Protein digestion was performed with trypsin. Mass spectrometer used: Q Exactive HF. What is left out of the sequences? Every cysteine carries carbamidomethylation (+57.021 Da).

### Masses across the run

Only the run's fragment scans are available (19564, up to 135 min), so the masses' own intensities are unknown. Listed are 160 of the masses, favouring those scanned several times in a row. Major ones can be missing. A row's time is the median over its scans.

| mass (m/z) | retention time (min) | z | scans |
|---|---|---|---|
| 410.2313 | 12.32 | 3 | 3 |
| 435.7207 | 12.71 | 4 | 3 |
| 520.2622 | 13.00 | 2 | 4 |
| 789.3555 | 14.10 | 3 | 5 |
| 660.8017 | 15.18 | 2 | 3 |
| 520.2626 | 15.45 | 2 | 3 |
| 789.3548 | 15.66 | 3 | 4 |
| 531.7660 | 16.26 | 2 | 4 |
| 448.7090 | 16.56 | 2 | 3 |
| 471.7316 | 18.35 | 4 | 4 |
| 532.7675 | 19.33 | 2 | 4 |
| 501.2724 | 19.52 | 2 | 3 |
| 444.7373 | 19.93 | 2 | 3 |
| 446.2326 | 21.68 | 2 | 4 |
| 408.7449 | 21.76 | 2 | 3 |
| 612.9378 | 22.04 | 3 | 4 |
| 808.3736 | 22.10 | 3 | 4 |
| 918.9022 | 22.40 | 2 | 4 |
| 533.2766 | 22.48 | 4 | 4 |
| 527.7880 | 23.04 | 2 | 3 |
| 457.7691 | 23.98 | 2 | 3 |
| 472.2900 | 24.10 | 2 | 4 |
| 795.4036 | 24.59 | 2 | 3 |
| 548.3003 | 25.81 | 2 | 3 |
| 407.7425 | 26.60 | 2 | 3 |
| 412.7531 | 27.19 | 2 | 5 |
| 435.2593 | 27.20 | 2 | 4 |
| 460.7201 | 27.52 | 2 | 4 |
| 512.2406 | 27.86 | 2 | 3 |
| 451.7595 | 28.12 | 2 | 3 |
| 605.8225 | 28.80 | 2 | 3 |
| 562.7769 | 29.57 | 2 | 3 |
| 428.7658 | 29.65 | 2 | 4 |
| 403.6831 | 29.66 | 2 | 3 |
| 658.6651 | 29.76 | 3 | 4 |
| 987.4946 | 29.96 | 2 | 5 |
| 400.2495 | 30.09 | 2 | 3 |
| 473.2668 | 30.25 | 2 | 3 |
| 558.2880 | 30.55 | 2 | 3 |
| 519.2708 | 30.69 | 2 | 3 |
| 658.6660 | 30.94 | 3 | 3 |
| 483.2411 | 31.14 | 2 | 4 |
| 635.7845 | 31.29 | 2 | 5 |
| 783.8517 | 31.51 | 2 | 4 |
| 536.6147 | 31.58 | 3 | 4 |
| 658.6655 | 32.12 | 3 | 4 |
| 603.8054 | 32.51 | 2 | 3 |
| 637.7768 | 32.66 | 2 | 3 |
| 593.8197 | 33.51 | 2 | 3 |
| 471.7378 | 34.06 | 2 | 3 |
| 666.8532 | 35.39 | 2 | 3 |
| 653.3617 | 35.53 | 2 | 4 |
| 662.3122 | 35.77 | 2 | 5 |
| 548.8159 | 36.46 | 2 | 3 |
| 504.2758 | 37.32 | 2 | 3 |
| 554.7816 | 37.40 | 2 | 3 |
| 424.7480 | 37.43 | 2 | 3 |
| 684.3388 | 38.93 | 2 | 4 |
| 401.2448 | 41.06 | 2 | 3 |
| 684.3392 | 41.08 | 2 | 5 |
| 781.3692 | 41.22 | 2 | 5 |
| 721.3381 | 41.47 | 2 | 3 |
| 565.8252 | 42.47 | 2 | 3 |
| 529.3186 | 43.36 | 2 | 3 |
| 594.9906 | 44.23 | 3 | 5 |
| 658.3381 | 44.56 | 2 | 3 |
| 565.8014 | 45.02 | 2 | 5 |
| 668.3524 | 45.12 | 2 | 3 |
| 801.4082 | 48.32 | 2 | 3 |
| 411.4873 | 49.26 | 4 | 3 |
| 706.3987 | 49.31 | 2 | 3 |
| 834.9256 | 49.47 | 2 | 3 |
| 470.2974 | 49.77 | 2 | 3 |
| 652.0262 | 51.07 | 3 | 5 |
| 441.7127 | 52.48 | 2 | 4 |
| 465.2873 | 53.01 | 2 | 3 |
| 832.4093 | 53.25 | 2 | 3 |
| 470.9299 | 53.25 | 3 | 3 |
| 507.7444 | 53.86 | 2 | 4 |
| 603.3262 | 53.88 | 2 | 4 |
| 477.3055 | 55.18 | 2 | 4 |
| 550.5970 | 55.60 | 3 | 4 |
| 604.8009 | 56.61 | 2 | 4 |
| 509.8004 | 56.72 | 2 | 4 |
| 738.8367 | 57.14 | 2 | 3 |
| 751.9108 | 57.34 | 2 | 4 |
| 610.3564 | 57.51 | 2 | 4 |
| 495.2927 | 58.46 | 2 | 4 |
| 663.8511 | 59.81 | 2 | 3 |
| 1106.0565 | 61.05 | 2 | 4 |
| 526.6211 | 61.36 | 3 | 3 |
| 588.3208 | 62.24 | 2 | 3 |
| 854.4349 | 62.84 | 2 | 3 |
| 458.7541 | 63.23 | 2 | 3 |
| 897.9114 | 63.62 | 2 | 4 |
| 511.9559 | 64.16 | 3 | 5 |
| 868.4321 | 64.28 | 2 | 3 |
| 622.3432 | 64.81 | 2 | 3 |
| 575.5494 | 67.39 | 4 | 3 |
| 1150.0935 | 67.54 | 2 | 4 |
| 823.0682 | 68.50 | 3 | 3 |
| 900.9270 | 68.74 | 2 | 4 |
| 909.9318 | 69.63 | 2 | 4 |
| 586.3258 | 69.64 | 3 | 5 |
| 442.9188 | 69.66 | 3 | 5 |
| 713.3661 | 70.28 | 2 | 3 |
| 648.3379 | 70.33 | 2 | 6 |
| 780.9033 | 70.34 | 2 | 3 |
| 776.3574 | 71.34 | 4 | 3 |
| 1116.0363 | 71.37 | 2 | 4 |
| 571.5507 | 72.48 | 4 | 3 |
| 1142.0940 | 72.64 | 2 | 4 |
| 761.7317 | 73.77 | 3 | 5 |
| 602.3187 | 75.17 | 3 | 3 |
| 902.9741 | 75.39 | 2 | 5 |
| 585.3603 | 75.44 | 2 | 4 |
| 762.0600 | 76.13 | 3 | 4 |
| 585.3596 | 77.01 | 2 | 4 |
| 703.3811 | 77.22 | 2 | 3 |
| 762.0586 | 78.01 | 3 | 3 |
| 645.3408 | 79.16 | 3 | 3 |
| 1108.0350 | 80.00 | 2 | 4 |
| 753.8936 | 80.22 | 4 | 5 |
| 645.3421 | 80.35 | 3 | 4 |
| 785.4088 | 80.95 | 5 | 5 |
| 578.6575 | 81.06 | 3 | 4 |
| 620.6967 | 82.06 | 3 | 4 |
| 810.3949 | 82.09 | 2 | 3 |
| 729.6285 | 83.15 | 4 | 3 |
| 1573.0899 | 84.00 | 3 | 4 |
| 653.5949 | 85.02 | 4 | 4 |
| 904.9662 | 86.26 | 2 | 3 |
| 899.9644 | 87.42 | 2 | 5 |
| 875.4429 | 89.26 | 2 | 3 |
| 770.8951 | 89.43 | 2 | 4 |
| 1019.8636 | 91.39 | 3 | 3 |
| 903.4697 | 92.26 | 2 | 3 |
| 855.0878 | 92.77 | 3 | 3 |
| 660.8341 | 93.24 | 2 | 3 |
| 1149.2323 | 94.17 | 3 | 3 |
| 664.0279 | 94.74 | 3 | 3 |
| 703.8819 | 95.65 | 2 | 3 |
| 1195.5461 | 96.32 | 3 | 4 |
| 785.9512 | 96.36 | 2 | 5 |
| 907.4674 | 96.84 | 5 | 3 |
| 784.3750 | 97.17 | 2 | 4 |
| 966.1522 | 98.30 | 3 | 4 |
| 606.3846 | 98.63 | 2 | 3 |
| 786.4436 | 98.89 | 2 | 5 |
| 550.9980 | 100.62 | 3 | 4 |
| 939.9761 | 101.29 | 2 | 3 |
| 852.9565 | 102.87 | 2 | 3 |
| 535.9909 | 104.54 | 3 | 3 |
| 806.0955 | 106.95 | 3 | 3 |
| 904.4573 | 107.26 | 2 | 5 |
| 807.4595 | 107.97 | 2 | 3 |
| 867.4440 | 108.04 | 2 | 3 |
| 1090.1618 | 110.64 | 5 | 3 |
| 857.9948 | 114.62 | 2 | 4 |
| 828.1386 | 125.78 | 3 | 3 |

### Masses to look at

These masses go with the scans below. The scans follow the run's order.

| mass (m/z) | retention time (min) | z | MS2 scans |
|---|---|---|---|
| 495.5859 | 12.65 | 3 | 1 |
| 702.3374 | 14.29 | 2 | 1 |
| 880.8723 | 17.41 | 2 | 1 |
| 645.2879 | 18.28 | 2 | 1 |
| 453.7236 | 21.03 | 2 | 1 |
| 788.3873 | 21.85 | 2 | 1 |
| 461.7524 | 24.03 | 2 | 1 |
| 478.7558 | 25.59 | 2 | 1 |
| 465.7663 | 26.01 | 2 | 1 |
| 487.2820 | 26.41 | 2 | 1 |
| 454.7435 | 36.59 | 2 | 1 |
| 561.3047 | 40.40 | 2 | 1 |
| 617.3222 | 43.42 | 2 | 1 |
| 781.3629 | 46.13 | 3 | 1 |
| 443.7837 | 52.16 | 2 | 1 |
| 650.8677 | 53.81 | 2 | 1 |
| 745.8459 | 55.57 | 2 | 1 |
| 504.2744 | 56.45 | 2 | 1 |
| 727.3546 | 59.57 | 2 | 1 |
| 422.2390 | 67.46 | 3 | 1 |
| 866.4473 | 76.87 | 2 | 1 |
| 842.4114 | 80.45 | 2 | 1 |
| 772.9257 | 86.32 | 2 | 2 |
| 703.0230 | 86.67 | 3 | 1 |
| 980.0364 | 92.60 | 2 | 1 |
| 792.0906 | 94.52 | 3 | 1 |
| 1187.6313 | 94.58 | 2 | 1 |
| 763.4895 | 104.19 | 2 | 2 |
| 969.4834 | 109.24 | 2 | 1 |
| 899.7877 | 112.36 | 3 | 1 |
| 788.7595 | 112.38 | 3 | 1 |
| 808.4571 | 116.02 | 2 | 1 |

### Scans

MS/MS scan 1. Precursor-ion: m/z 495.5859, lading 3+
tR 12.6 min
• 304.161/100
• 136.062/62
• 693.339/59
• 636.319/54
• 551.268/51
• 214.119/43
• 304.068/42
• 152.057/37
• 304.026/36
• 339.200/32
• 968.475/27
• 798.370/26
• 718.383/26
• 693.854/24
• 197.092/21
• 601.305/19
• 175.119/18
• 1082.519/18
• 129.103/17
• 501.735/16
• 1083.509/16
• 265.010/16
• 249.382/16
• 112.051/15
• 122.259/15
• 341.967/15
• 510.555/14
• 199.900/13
Possible identities:
#1 VNAVVESNRPDER, 99%
Matched peaks: {"175.12": "y1", "197.09": "b2-NH3", "214.12": "b2", "304.16": "y2", "501.74": "y8++", "551.27": "y9++", "636.32": "y11++", "693.34": "y12++", "1083.51": "y9-H2O"}

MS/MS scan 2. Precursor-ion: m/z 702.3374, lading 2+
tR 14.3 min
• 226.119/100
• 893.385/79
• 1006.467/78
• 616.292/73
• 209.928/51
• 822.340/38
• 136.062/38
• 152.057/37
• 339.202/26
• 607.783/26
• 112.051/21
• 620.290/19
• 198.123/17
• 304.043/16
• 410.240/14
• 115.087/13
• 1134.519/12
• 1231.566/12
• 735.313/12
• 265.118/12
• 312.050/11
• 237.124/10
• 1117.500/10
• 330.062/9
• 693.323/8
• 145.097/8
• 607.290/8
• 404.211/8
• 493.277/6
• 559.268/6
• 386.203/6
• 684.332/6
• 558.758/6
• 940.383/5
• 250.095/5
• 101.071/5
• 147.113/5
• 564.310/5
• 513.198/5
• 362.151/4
Possible identities:
#1 ATPQIASDSEQEK, 99%
Matched peaks: {"101.07": "immonium Q", "145.10": "a2", "147.11": "y1", "198.12": "internal PQ-CO", "226.12": "internal PQ", "339.20": "internal PQI", "386.20": "y3-H2O", "404.21": "y3", "410.24": "internal PQIA", "493.28": "b5-H2O", "558.76": "y10-H2O++", "564.31": "b6-H2O", "607.29": "y11-H2O++", "607.78": "y11-NH3++", "616.29": "y11++", "620.29": "y5", "693.32": "parent-H2O++", "735.31": "y6", "822.34": "y7", "893.39": "y8", "1006.47": "y9", "1117.50": "y10-NH3", "1134.52": "y10", "1231.57": "y11"}

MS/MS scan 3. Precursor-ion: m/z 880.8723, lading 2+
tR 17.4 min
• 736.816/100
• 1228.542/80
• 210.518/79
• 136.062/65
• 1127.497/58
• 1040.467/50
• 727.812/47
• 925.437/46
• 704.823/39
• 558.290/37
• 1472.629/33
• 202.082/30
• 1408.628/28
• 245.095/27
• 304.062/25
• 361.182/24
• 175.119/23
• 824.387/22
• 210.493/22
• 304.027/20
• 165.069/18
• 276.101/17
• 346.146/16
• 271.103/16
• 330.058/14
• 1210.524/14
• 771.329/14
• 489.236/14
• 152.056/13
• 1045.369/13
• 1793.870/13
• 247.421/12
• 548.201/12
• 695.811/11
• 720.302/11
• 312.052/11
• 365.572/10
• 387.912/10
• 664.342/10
Possible identities:
#1 NSSPM[+15.9949]TSDTSTFQGER, 99%
Matched peaks: {"175.12": "y1", "202.08": "b2", "245.10": "internal PM[+15.9949]", "271.10": "b3-H2O", "361.18": "y3", "489.24": "y4", "548.20": "internal PM[+15.9949]TSD", "704.82": "y13-CH4SO++", "727.81": "y13-H2O++", "736.82": "y13++", "771.33": "y14-H2O++", "824.39": "y7", "925.44": "y8", "1040.47": "y9", "1127.50": "y10", "1210.52": "y11-H2O", "1228.54": "y11", "1408.63": "y13-CH4SO", "1472.63": "y13"}

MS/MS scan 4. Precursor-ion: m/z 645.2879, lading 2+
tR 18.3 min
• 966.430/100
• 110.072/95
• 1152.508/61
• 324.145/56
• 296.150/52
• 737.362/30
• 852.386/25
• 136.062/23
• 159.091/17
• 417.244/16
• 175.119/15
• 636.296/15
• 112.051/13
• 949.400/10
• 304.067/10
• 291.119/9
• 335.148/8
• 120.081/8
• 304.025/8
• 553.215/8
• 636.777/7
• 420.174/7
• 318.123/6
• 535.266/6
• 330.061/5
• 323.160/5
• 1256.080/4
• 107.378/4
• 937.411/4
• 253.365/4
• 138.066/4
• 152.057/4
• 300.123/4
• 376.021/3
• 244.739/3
Possible identities:
#1 HWNDTTSICR, 99%
Matched peaks: {"110.07": "immonium H", "159.09": "immonium W", "175.12": "y1", "296.15": "a2", "318.12": "y2-NH3", "324.15": "b2", "335.15": "y2", "420.17": "b3-H2O", "535.27": "y4", "553.22": "b4", "636.78": "parent-NH3++", "737.36": "y6", "852.39": "y7", "937.41": "b8-H2O", "949.40": "y8-NH3", "966.43": "y8", "1152.51": "y9"}

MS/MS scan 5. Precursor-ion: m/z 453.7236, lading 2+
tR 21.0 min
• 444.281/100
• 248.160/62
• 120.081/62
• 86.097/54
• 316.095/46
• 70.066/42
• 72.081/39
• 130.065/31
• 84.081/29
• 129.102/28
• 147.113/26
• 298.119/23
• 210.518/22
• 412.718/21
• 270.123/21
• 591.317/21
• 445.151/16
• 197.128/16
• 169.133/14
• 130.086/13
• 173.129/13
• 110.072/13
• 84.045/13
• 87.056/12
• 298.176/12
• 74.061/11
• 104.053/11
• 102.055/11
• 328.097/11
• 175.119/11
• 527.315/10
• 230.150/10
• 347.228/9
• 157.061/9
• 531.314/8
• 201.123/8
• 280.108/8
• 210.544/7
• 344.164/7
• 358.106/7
Possible identities:
#1 EWM[+15.9949]PVTK, 99%
Matched peaks: {"70.07": "immonium P", "72.08": "immonium V", "74.06": "immonium T", "84.05": "immonium E-H2O", "84.08": "immonium K-NH3", "102.06": "a1", "104.05": "immonium M", "129.10": "y1-H2O", "130.09": "y1-NH3", "147.11": "y1", "169.13": "internal PV-CO", "173.13": "internal VT-CO", "197.13": "internal PV", "201.12": "internal VT", "230.15": "y2-H2O", "248.16": "y2", "298.12": "b2-H2O", "298.18": "internal PVT", "344.16": "internal M[+15.9949]PV", "347.23": "y3", "444.28": "y4", "445.15": "b3-H2O", "527.32": "y5-CH4SO", "591.32": "y5"}

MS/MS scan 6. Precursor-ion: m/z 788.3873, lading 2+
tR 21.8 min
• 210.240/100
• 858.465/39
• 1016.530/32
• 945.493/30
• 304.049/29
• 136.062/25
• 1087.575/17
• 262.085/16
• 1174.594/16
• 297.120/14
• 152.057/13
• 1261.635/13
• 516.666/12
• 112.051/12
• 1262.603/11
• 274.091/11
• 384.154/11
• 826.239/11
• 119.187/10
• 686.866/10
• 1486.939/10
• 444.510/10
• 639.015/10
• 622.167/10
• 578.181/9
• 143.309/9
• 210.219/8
Possible identities:
#1 EGQSSAASPSSAIVER, 90%
Matched peaks: {"297.12": "b3-H2O", "384.15": "b4-H2O", "858.47": "y8", "945.49": "y9", "1016.53": "y10", "1087.58": "y11", "1174.59": "y12", "1261.64": "y13"}

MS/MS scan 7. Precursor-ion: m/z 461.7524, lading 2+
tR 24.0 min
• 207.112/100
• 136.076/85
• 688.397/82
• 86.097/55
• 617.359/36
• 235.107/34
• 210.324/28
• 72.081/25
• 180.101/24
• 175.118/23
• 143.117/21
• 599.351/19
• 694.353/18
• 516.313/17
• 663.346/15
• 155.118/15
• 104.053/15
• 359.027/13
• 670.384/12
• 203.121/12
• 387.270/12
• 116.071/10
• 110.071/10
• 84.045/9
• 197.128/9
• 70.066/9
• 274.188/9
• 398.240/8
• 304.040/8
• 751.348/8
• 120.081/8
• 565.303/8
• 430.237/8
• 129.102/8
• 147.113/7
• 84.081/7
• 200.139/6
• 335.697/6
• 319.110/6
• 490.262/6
Possible identities:
#1 AYATEIVR, 99%
Matched peaks: {"72.08": "immonium V", "84.05": "immonium E-H2O", "86.10": "immonium L/I", "136.08": "immonium Y", "175.12": "y1", "207.11": "a2", "235.11": "b2", "274.19": "y2", "335.70": "y6-H2O++", "387.27": "y3", "516.31": "y4", "599.35": "y5-H2O", "617.36": "y5", "670.38": "y6-H2O", "688.40": "y6"}

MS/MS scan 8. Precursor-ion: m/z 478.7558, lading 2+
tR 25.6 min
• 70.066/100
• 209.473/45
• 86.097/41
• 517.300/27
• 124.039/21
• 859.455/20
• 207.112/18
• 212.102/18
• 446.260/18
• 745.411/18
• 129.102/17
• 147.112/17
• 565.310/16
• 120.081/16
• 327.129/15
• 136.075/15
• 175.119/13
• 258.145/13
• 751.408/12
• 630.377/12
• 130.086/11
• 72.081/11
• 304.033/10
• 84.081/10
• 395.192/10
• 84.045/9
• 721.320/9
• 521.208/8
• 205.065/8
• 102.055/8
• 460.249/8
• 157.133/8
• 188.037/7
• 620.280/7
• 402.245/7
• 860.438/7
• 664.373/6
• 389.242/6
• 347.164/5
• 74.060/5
Possible identities:
#1 PNDLAGLEK, 90%
Matched peaks: {"70.07": "immonium P", "84.05": "immonium E-H2O", "84.08": "immonium K-NH3", "86.10": "immonium L/I", "102.06": "immonium E", "129.10": "y1-H2O", "130.09": "y1-NH3", "147.11": "y1", "212.10": "b2", "258.15": "y2-H2O", "327.13": "b3", "389.24": "y3", "446.26": "y4", "517.30": "y5", "630.38": "y6", "745.41": "y7", "859.46": "y8"}
Likely co-fragmented peptide: GM[+15.9949]SVYGLGR/2 at m/z 478.24, with y1 175.12, b2 205.07, y4 402.25, y5 565.31, y6 664.37, y7 751.41

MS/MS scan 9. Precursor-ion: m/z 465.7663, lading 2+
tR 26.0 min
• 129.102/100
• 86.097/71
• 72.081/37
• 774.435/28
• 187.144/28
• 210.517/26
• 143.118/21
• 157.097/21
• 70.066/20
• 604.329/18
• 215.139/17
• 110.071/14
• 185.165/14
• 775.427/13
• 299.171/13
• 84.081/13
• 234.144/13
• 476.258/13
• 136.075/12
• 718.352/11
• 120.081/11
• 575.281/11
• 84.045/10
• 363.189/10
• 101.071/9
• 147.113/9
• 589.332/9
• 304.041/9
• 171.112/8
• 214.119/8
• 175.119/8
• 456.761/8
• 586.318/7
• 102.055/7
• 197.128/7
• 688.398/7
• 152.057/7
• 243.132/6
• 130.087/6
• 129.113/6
Possible identities:
#1 GVGIQIESK, 99%
Matched peaks: {"72.08": "immonium V", "84.05": "immonium E-H2O", "84.08": "immonium K-NH3", "86.10": "immonium L/I", "101.07": "immonium Q", "102.06": "immonium E", "129.10": "a2", "130.09": "y1-NH3", "143.12": "internal GI-CO", "147.11": "y1", "157.10": "b2", "171.11": "internal GI", "214.12": "b3", "215.14": "internal IE-CO", "234.14": "y2", "243.13": "internal IE", "299.17": "internal GIQ", "363.19": "y3", "456.76": "parent-H2O++", "586.32": "y5-H2O", "604.33": "y5", "774.44": "y7"}

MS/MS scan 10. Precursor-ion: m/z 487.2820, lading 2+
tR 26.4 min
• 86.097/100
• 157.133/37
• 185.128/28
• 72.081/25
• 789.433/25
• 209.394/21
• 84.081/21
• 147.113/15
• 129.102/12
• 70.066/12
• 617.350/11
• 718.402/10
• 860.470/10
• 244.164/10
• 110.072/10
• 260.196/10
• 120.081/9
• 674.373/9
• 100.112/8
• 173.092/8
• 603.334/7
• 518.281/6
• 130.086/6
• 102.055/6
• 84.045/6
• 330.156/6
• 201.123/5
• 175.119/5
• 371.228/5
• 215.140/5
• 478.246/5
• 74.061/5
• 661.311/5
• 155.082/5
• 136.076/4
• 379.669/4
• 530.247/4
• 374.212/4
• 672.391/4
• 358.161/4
Possible identities:
#1 LAATVEEIK, 99%
Matched peaks: {"72.08": "immonium V", "74.06": "immonium T", "84.05": "immonium E-H2O", "84.08": "immonium K-NH3", "86.10": "immonium L/I", "102.06": "immonium E", "129.10": "y1-H2O", "130.09": "y1-NH3", "147.11": "y1", "155.08": "internal AT-H2O", "157.13": "a2", "173.09": "internal AT", "185.13": "b2", "201.12": "internal TV", "260.20": "y2", "358.16": "internal VEE", "371.23": "y3-H2O", "518.28": "y4", "617.35": "y5", "718.40": "y6", "789.43": "y7", "860.47": "y8"}

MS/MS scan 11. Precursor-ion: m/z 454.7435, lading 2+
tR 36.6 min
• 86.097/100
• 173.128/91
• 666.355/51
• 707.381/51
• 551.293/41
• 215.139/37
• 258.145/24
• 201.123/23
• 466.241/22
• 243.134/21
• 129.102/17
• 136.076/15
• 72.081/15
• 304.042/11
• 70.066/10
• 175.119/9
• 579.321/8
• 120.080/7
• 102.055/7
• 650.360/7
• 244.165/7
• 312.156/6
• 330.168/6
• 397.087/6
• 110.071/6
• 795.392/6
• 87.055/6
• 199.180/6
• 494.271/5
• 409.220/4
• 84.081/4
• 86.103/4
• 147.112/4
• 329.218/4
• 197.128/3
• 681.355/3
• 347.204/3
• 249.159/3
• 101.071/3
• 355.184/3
Possible identities:
#1 LESLGFSR, 99%
Matched peaks: {"86.10": "immonium L/I", "102.06": "immonium E", "120.08": "immonium F", "175.12": "y1", "215.14": "a2", "243.13": "b2", "312.16": "b3-H2O", "330.17": "b3", "409.22": "y3", "466.24": "y4", "579.32": "y5", "666.36": "y6", "795.39": "y7"}
Likely co-fragmented peptide: SLGVGFATR/2 at m/z 454.25, with b2 201.12, b3 258.15, y3 347.20, y4 494.27, y5 551.29, y6 650.36, y7 707.38

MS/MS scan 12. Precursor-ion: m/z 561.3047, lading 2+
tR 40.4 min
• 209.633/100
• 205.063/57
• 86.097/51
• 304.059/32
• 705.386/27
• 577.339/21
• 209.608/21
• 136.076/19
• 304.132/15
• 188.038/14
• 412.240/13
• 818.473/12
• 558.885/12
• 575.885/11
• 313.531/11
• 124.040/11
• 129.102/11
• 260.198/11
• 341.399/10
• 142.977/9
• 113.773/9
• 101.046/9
Possible identities:
#1 GM[+15.9949]VLGAPGYLK, 99%
Matched peaks: {"86.10": "immonium L/I", "129.10": "y1-H2O", "136.08": "immonium Y", "205.06": "b2", "260.20": "y2", "304.13": "b3", "577.34": "y5", "705.39": "y7", "818.47": "y8"}

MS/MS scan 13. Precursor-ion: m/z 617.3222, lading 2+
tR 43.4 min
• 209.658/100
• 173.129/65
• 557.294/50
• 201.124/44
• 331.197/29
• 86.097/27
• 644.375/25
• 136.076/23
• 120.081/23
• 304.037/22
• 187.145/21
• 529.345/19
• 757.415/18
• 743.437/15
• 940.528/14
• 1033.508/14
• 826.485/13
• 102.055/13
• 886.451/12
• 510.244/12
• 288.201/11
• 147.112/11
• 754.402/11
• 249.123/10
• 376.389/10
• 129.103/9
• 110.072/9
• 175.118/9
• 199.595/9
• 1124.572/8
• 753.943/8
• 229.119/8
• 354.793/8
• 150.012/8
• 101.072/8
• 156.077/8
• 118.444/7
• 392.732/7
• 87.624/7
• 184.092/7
Possible identities:
#1 TVFESIPEPSK, 99%
Matched peaks: {"86.10": "immonium L/I", "102.06": "immonium E", "120.08": "immonium F", "129.10": "y1-H2O", "147.11": "y1", "173.13": "a2", "201.12": "b2", "331.20": "y3", "557.29": "y5", "757.42": "y7", "886.45": "y8", "1033.51": "y9"}

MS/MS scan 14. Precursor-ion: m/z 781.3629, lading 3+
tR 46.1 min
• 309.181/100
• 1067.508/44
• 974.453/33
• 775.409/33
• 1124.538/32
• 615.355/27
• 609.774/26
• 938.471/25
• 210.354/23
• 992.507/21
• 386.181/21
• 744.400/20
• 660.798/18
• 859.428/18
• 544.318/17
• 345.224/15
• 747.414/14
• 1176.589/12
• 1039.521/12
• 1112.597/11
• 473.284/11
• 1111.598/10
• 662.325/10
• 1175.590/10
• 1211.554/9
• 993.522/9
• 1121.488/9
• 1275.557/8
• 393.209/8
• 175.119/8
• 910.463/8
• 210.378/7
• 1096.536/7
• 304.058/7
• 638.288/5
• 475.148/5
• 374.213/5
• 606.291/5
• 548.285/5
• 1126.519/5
Possible identities:
#1 YRVENLYEGPM[+15.9949]DDEAAQGIR, 99%
Matched peaks: {"175.12": "y1", "345.22": "y3", "473.28": "y4", "475.15": "internal PM[+15.9949]DD", "544.32": "y5", "548.29": "b4", "609.77": "y11++", "615.36": "y6", "638.29": "y12++", "662.33": "b5", "744.40": "y7", "747.41": "a6", "775.41": "b6", "859.43": "y8", "938.47": "b7", "974.45": "y9", "1039.52": "a8", "1067.51": "b8", "1096.54": "a9", "1121.49": "y10", "1124.54": "b9", "1275.56": "y12"}

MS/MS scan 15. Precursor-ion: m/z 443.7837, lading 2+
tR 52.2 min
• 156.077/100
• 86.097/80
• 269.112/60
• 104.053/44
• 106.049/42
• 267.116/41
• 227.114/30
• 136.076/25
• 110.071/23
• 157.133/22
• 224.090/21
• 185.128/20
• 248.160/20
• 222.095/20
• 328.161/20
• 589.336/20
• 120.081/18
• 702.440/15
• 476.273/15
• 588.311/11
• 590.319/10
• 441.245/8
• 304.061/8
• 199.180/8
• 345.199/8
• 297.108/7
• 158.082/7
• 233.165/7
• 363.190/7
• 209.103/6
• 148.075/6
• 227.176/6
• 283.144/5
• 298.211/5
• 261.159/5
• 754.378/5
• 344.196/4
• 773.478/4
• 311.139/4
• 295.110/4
Possible identities:
#1 LAILLDTK, 99%
Matched peaks: {"86.10": "immonium L/I", "157.13": "a2", "185.13": "b2", "248.16": "y2", "298.21": "b3", "363.19": "y3", "476.27": "y4", "702.44": "y6", "773.48": "y7"}

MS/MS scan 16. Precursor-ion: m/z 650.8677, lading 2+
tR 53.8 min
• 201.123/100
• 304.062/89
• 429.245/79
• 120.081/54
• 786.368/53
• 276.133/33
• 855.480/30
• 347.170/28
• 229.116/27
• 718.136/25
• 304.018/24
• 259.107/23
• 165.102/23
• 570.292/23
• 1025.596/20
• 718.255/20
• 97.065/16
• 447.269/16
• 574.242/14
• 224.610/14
Possible identities:
#1 FQAVIELAPGQK, 90%
Matched peaks: {"120.08": "immonium F", "259.11": "b2-NH3", "276.13": "b2", "347.17": "b3", "429.25": "y4", "1025.60": "y10"}

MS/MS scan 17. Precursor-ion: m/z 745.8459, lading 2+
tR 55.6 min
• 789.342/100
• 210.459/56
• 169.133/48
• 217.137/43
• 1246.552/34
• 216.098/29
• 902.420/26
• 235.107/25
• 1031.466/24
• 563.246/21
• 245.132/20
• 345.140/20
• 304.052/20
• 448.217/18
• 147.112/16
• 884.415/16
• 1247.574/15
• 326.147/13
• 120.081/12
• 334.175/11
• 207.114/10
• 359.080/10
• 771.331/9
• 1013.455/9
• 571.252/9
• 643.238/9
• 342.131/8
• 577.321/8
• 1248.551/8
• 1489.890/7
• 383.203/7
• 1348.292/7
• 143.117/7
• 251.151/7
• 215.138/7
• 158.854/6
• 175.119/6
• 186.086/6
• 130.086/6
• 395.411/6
Possible identities: not identified

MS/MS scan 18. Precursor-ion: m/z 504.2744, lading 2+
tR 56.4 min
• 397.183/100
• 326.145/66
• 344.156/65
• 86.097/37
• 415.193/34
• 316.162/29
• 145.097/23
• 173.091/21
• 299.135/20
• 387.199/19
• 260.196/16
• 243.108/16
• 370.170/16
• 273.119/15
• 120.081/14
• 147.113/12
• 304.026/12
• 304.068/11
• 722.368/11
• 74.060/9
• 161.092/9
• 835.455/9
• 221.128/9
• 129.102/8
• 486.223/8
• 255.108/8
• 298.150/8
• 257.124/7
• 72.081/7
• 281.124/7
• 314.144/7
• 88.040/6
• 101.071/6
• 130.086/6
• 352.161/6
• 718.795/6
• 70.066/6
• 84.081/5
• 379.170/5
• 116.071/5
Possible identities:
#1 TALADFELK, 99%
Matched peaks: {"74.06": "a1", "84.08": "immonium K-NH3", "86.10": "immonium L/I", "88.04": "immonium D", "120.08": "immonium F", "129.10": "y1-H2O", "130.09": "y1-NH3", "145.10": "a2", "147.11": "y1", "173.09": "b2", "260.20": "y2", "722.37": "y6", "835.46": "y7"}

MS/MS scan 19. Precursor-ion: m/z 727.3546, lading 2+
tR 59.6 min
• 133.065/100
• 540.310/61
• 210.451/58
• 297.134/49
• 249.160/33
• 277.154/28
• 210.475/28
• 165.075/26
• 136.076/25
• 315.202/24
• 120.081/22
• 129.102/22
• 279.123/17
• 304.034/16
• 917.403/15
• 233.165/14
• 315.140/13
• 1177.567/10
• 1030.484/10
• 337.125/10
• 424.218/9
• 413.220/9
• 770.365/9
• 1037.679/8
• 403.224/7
Possible identities:
#1 YLFLM[+15.9949]DDPGAPAK, 99%
Matched peaks: {"120.08": "immonium F", "129.10": "y1-H2O", "136.08": "immonium Y", "249.16": "a2", "277.15": "b2", "315.20": "y3", "424.22": "b3", "540.31": "y6", "770.37": "y8", "917.40": "y9", "1030.48": "y10"}

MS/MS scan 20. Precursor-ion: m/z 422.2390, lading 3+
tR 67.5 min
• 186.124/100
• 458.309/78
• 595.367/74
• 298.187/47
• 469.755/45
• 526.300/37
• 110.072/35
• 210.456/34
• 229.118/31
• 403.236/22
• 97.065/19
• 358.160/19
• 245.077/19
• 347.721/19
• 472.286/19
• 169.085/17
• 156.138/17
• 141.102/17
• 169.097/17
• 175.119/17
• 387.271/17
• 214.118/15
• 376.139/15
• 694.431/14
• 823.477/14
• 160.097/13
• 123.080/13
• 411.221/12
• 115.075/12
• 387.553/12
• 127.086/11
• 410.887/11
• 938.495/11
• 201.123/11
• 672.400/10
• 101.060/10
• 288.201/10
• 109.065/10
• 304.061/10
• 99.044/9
Possible identities:
#1 NVLDEVHAVLR, 99%
Matched peaks: {"110.07": "immonium H", "175.12": "y1", "186.12": "a2", "201.12": "internal LD-CO", "214.12": "b2", "229.12": "internal LD", "245.08": "internal DE", "288.20": "y2", "298.19": "y5++", "347.72": "y6++", "358.16": "internal LDE", "387.27": "y3", "403.24": "y7-H2O++", "458.31": "y4", "469.76": "y8++", "526.30": "y9++", "595.37": "y5", "694.43": "y6", "823.48": "y7", "938.50": "y8"}

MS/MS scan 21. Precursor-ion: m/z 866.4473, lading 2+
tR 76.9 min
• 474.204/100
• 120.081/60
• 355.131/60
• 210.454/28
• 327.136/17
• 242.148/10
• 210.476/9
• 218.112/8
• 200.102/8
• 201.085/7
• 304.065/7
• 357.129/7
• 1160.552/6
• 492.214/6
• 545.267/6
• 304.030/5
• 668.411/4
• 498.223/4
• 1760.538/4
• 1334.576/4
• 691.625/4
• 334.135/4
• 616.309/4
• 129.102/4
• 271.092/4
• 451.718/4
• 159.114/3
Possible identities: unidentified

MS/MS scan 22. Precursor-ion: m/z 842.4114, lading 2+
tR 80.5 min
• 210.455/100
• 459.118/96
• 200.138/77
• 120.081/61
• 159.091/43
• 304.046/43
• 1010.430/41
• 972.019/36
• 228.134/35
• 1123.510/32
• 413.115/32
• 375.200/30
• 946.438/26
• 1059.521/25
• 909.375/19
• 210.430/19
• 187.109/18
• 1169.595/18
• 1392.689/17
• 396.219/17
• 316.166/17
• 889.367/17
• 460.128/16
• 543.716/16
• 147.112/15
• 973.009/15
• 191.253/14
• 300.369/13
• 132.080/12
Possible identities:
#1 NLFSVLTEEEEVM[+15.9949]K, 90%
Matched peaks: {"120.08": "immonium F", "147.11": "y1", "200.14": "a2", "228.13": "b2", "375.20": "b3", "909.38": "y7", "946.44": "y8-CH4SO", "1010.43": "y8", "1059.52": "y9-CH4SO", "1123.51": "y9", "1392.69": "y12-CH4SO"}

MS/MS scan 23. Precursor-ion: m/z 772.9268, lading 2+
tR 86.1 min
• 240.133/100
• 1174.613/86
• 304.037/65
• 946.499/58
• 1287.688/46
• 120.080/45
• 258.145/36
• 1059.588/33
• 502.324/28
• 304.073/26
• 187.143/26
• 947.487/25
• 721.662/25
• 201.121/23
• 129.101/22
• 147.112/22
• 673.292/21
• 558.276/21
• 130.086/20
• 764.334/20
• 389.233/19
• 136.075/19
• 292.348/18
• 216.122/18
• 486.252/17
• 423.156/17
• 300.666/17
Possible identities:
#1 ASVLDITDEVILEK, 99%
Matched peaks: {"129.10": "y1-H2O", "130.09": "y1-NH3", "147.11": "y1", "240.13": "b3-H2O", "258.15": "b3", "389.23": "y3", "486.25": "b5", "502.32": "y4", "946.50": "y8", "1059.59": "y9", "1174.61": "y10", "1287.69": "y11"}

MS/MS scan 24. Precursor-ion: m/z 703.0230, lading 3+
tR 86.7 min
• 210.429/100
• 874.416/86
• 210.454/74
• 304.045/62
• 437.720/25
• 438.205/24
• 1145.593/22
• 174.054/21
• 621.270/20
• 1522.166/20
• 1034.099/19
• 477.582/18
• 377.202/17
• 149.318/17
Possible identities:
#1 SALFDVIETASVPGVSEEEK, 60%
Matched peaks: {"437.72": "y8++", "621.27": "y5", "874.42": "y8"}

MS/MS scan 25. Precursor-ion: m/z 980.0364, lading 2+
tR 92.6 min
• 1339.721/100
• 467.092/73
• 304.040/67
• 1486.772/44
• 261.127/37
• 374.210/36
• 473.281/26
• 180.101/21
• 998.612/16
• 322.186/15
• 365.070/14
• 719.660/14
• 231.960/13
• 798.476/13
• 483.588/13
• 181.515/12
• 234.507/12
Possible identities:
#1 IM[+15.9949]LVFPEDVTPQVLVSR, 90%
Matched peaks: {"261.13": "b2", "374.21": "b3", "473.28": "b4", "798.48": "y7", "998.61": "y9", "1339.72": "y12", "1486.77": "y13"}

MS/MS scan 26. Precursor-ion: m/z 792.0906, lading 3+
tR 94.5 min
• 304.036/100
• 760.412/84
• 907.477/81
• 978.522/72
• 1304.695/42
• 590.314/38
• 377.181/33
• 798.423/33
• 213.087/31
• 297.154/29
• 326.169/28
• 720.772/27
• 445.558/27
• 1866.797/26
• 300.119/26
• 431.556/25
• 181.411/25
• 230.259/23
Possible identities:
#1 VNTVDLGVSVSPDLAFGLTADGVK, 60%
Matched peaks: {"213.09": "internal PD", "297.15": "b3-H2O", "300.12": "internal SPD", "326.17": "internal PDL", "590.31": "y6", "760.41": "y8", "798.42": "b8", "907.48": "y9", "978.52": "y10"}

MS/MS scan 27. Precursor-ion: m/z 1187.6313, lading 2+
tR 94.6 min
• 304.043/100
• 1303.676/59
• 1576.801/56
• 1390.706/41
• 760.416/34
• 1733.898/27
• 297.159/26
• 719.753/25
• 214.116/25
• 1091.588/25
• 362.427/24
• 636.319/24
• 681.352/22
Possible identities:
#1 VNTVDLGVSVSPDLAFGLTADGVK, 60%
Matched peaks: {"214.12": "b2", "681.35": "b7-H2O", "760.42": "y8", "1091.59": "y11", "1303.68": "y13", "1390.71": "y14", "1576.80": "y16"}

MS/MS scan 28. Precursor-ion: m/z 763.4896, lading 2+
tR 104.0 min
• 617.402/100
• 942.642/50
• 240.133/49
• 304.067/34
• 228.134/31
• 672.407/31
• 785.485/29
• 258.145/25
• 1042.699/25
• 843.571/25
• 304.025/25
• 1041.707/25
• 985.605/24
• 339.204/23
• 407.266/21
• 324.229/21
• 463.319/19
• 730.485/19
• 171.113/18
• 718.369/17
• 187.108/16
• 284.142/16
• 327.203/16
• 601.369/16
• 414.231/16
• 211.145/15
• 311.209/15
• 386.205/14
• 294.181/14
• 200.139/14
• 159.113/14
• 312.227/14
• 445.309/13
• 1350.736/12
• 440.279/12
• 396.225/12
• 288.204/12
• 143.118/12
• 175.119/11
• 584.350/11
Possible identities:
#1 VASVQVVIIPILFK, 99%
Matched peaks: {"143.12": "a2", "159.11": "internal SV-CO", "171.11": "b2", "187.11": "internal SV", "211.15": "internal IP", "240.13": "b3-H2O", "258.15": "b3", "294.18": "y2", "312.23": "internal VVI", "324.23": "internal IIP", "327.20": "internal VQV", "339.20": "b4-H2O", "386.21": "internal ASVQ", "407.27": "y3", "617.40": "y5", "730.49": "y6", "843.57": "y7", "942.64": "y8", "1041.71": "y9"}
Likely co-fragmented peptide: VQDDEVGDGTTSVTVLAAELLR/3 at m/z 763.39, with y1 175.12, b2 228.13, y2 288.20, y5 601.37, y6 672.41, y7 785.49, y9 985.61

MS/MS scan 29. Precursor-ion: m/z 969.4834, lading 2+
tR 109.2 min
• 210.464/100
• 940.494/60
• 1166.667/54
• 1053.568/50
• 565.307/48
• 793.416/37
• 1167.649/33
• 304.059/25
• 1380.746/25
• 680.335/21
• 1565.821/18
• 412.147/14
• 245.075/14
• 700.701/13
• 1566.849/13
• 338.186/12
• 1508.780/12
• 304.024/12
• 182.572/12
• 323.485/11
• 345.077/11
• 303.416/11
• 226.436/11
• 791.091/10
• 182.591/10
Possible identities:
#1 DEQGQDVLLFIDNIYR, 99%
Matched peaks: {"245.08": "b2", "338.19": "y2", "412.15": "b4-H2O", "565.31": "y4", "680.34": "y5", "793.42": "y6", "940.49": "y7", "1053.57": "y8", "1166.67": "y9", "1380.75": "y11", "1565.82": "y13"}

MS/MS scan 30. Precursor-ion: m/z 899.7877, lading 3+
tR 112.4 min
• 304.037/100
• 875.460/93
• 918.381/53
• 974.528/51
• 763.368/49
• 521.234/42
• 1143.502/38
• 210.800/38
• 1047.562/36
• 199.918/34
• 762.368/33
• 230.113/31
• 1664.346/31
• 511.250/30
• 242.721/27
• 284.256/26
Possible identities:
#1 YLYAYDEPQPIEQLVLQICDVK, 90%
Matched peaks: {"511.25": "b4", "521.23": "y4", "762.37": "y6", "875.46": "y7", "918.38": "b7", "974.53": "y8", "1143.50": "b9"}

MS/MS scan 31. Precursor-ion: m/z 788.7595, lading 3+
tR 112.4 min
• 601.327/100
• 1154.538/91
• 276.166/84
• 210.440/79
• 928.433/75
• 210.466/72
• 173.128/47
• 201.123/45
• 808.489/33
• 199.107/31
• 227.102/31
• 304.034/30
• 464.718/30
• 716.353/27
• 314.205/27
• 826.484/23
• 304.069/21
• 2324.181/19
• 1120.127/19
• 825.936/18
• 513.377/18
Possible identities:
#1 TVLLSIQALLSAPEPDDPLDTR, 90%
Matched peaks: {"173.13": "a2", "199.11": "internal PE-CO", "201.12": "b2", "227.10": "internal PE", "276.17": "y2", "314.21": "b3", "464.72": "y8++", "601.33": "y5", "716.35": "y6", "808.49": "b8-H2O", "928.43": "y8", "1154.54": "y10"}

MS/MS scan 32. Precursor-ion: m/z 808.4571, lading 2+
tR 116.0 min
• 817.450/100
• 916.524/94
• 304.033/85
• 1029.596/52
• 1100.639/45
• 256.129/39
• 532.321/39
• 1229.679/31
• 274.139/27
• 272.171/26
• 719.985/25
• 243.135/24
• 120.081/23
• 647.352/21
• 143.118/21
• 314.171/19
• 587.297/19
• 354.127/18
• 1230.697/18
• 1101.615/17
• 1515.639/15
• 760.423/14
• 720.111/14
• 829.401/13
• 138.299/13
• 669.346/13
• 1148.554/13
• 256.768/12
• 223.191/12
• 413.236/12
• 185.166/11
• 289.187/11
Possible identities:
#1 SSVLEAIVGLDFLPR, 99%
Matched peaks: {"120.08": "immonium F", "243.14": "internal LE", "256.13": "b3-H2O", "272.17": "y2", "274.14": "b3", "314.17": "internal LEA", "413.24": "internal VLEA", "532.32": "y4", "587.30": "b6", "647.35": "y5", "760.42": "y6", "817.45": "y7", "916.52": "y8", "1029.60": "y9", "1100.64": "y10", "1229.68": "y11"}

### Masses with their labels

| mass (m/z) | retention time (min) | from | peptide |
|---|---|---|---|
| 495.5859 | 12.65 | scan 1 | VNAVVESNRPDER |
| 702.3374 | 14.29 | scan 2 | ATPQIASDSEQEK |
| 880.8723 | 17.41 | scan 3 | NSSPM[+15.9949]TSDTSTFQGER |
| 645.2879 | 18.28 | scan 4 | HWNDTTSICR |
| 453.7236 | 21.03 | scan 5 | EWM[+15.9949]PVTK |
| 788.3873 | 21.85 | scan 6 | EGQSSAASPSSAIVER |
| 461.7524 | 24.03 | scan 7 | AYATEIVR |
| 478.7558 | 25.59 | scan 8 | PNDLAGLEK |
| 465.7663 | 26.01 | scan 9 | GVGIQIESK |
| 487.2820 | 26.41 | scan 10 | LAATVEEIK |
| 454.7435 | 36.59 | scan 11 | LESLGFSR |
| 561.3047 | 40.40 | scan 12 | GM[+15.9949]VLGAPGYLK |
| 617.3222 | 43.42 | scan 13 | TVFESIPEPSK |
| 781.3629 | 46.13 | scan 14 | YRVENLYEGPM[+15.9949]DDEAAQGIR |
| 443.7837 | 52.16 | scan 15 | LAILLDTK |
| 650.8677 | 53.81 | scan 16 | FQAVIELAPGQK |
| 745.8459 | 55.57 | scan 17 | no label |
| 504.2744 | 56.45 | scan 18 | TALADFELK |
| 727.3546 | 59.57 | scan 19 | YLFLM[+15.9949]DDPGAPAK |
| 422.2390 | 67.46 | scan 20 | NVLDEVHAVLR |
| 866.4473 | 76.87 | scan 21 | no label |
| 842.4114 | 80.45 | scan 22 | NLFSVLTEEEEVM[+15.9949]K |
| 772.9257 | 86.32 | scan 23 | ASVLDITDEVILEK |
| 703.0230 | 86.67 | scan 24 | SALFDVIETASVPGVSEEEK (uncertain) |
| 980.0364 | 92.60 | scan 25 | IM[+15.9949]LVFPEDVTPQVLVSR |
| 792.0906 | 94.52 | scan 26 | VNTVDLGVSVSPDLAFGLTADGVK (uncertain) |
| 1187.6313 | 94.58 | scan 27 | VNTVDLGVSVSPDLAFGLTADGVK (uncertain) |
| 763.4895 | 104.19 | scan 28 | VASVQVVIIPILFK |
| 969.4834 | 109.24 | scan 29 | DEQGQDVLLFIDNIYR |
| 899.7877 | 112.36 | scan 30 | YLYAYDEPQPIEQLVLQICDVK |
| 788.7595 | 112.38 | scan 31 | TVLLSIQALLSAPEPDDPLDTR |
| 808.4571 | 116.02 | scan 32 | SSVLEAIVGLDFLPR |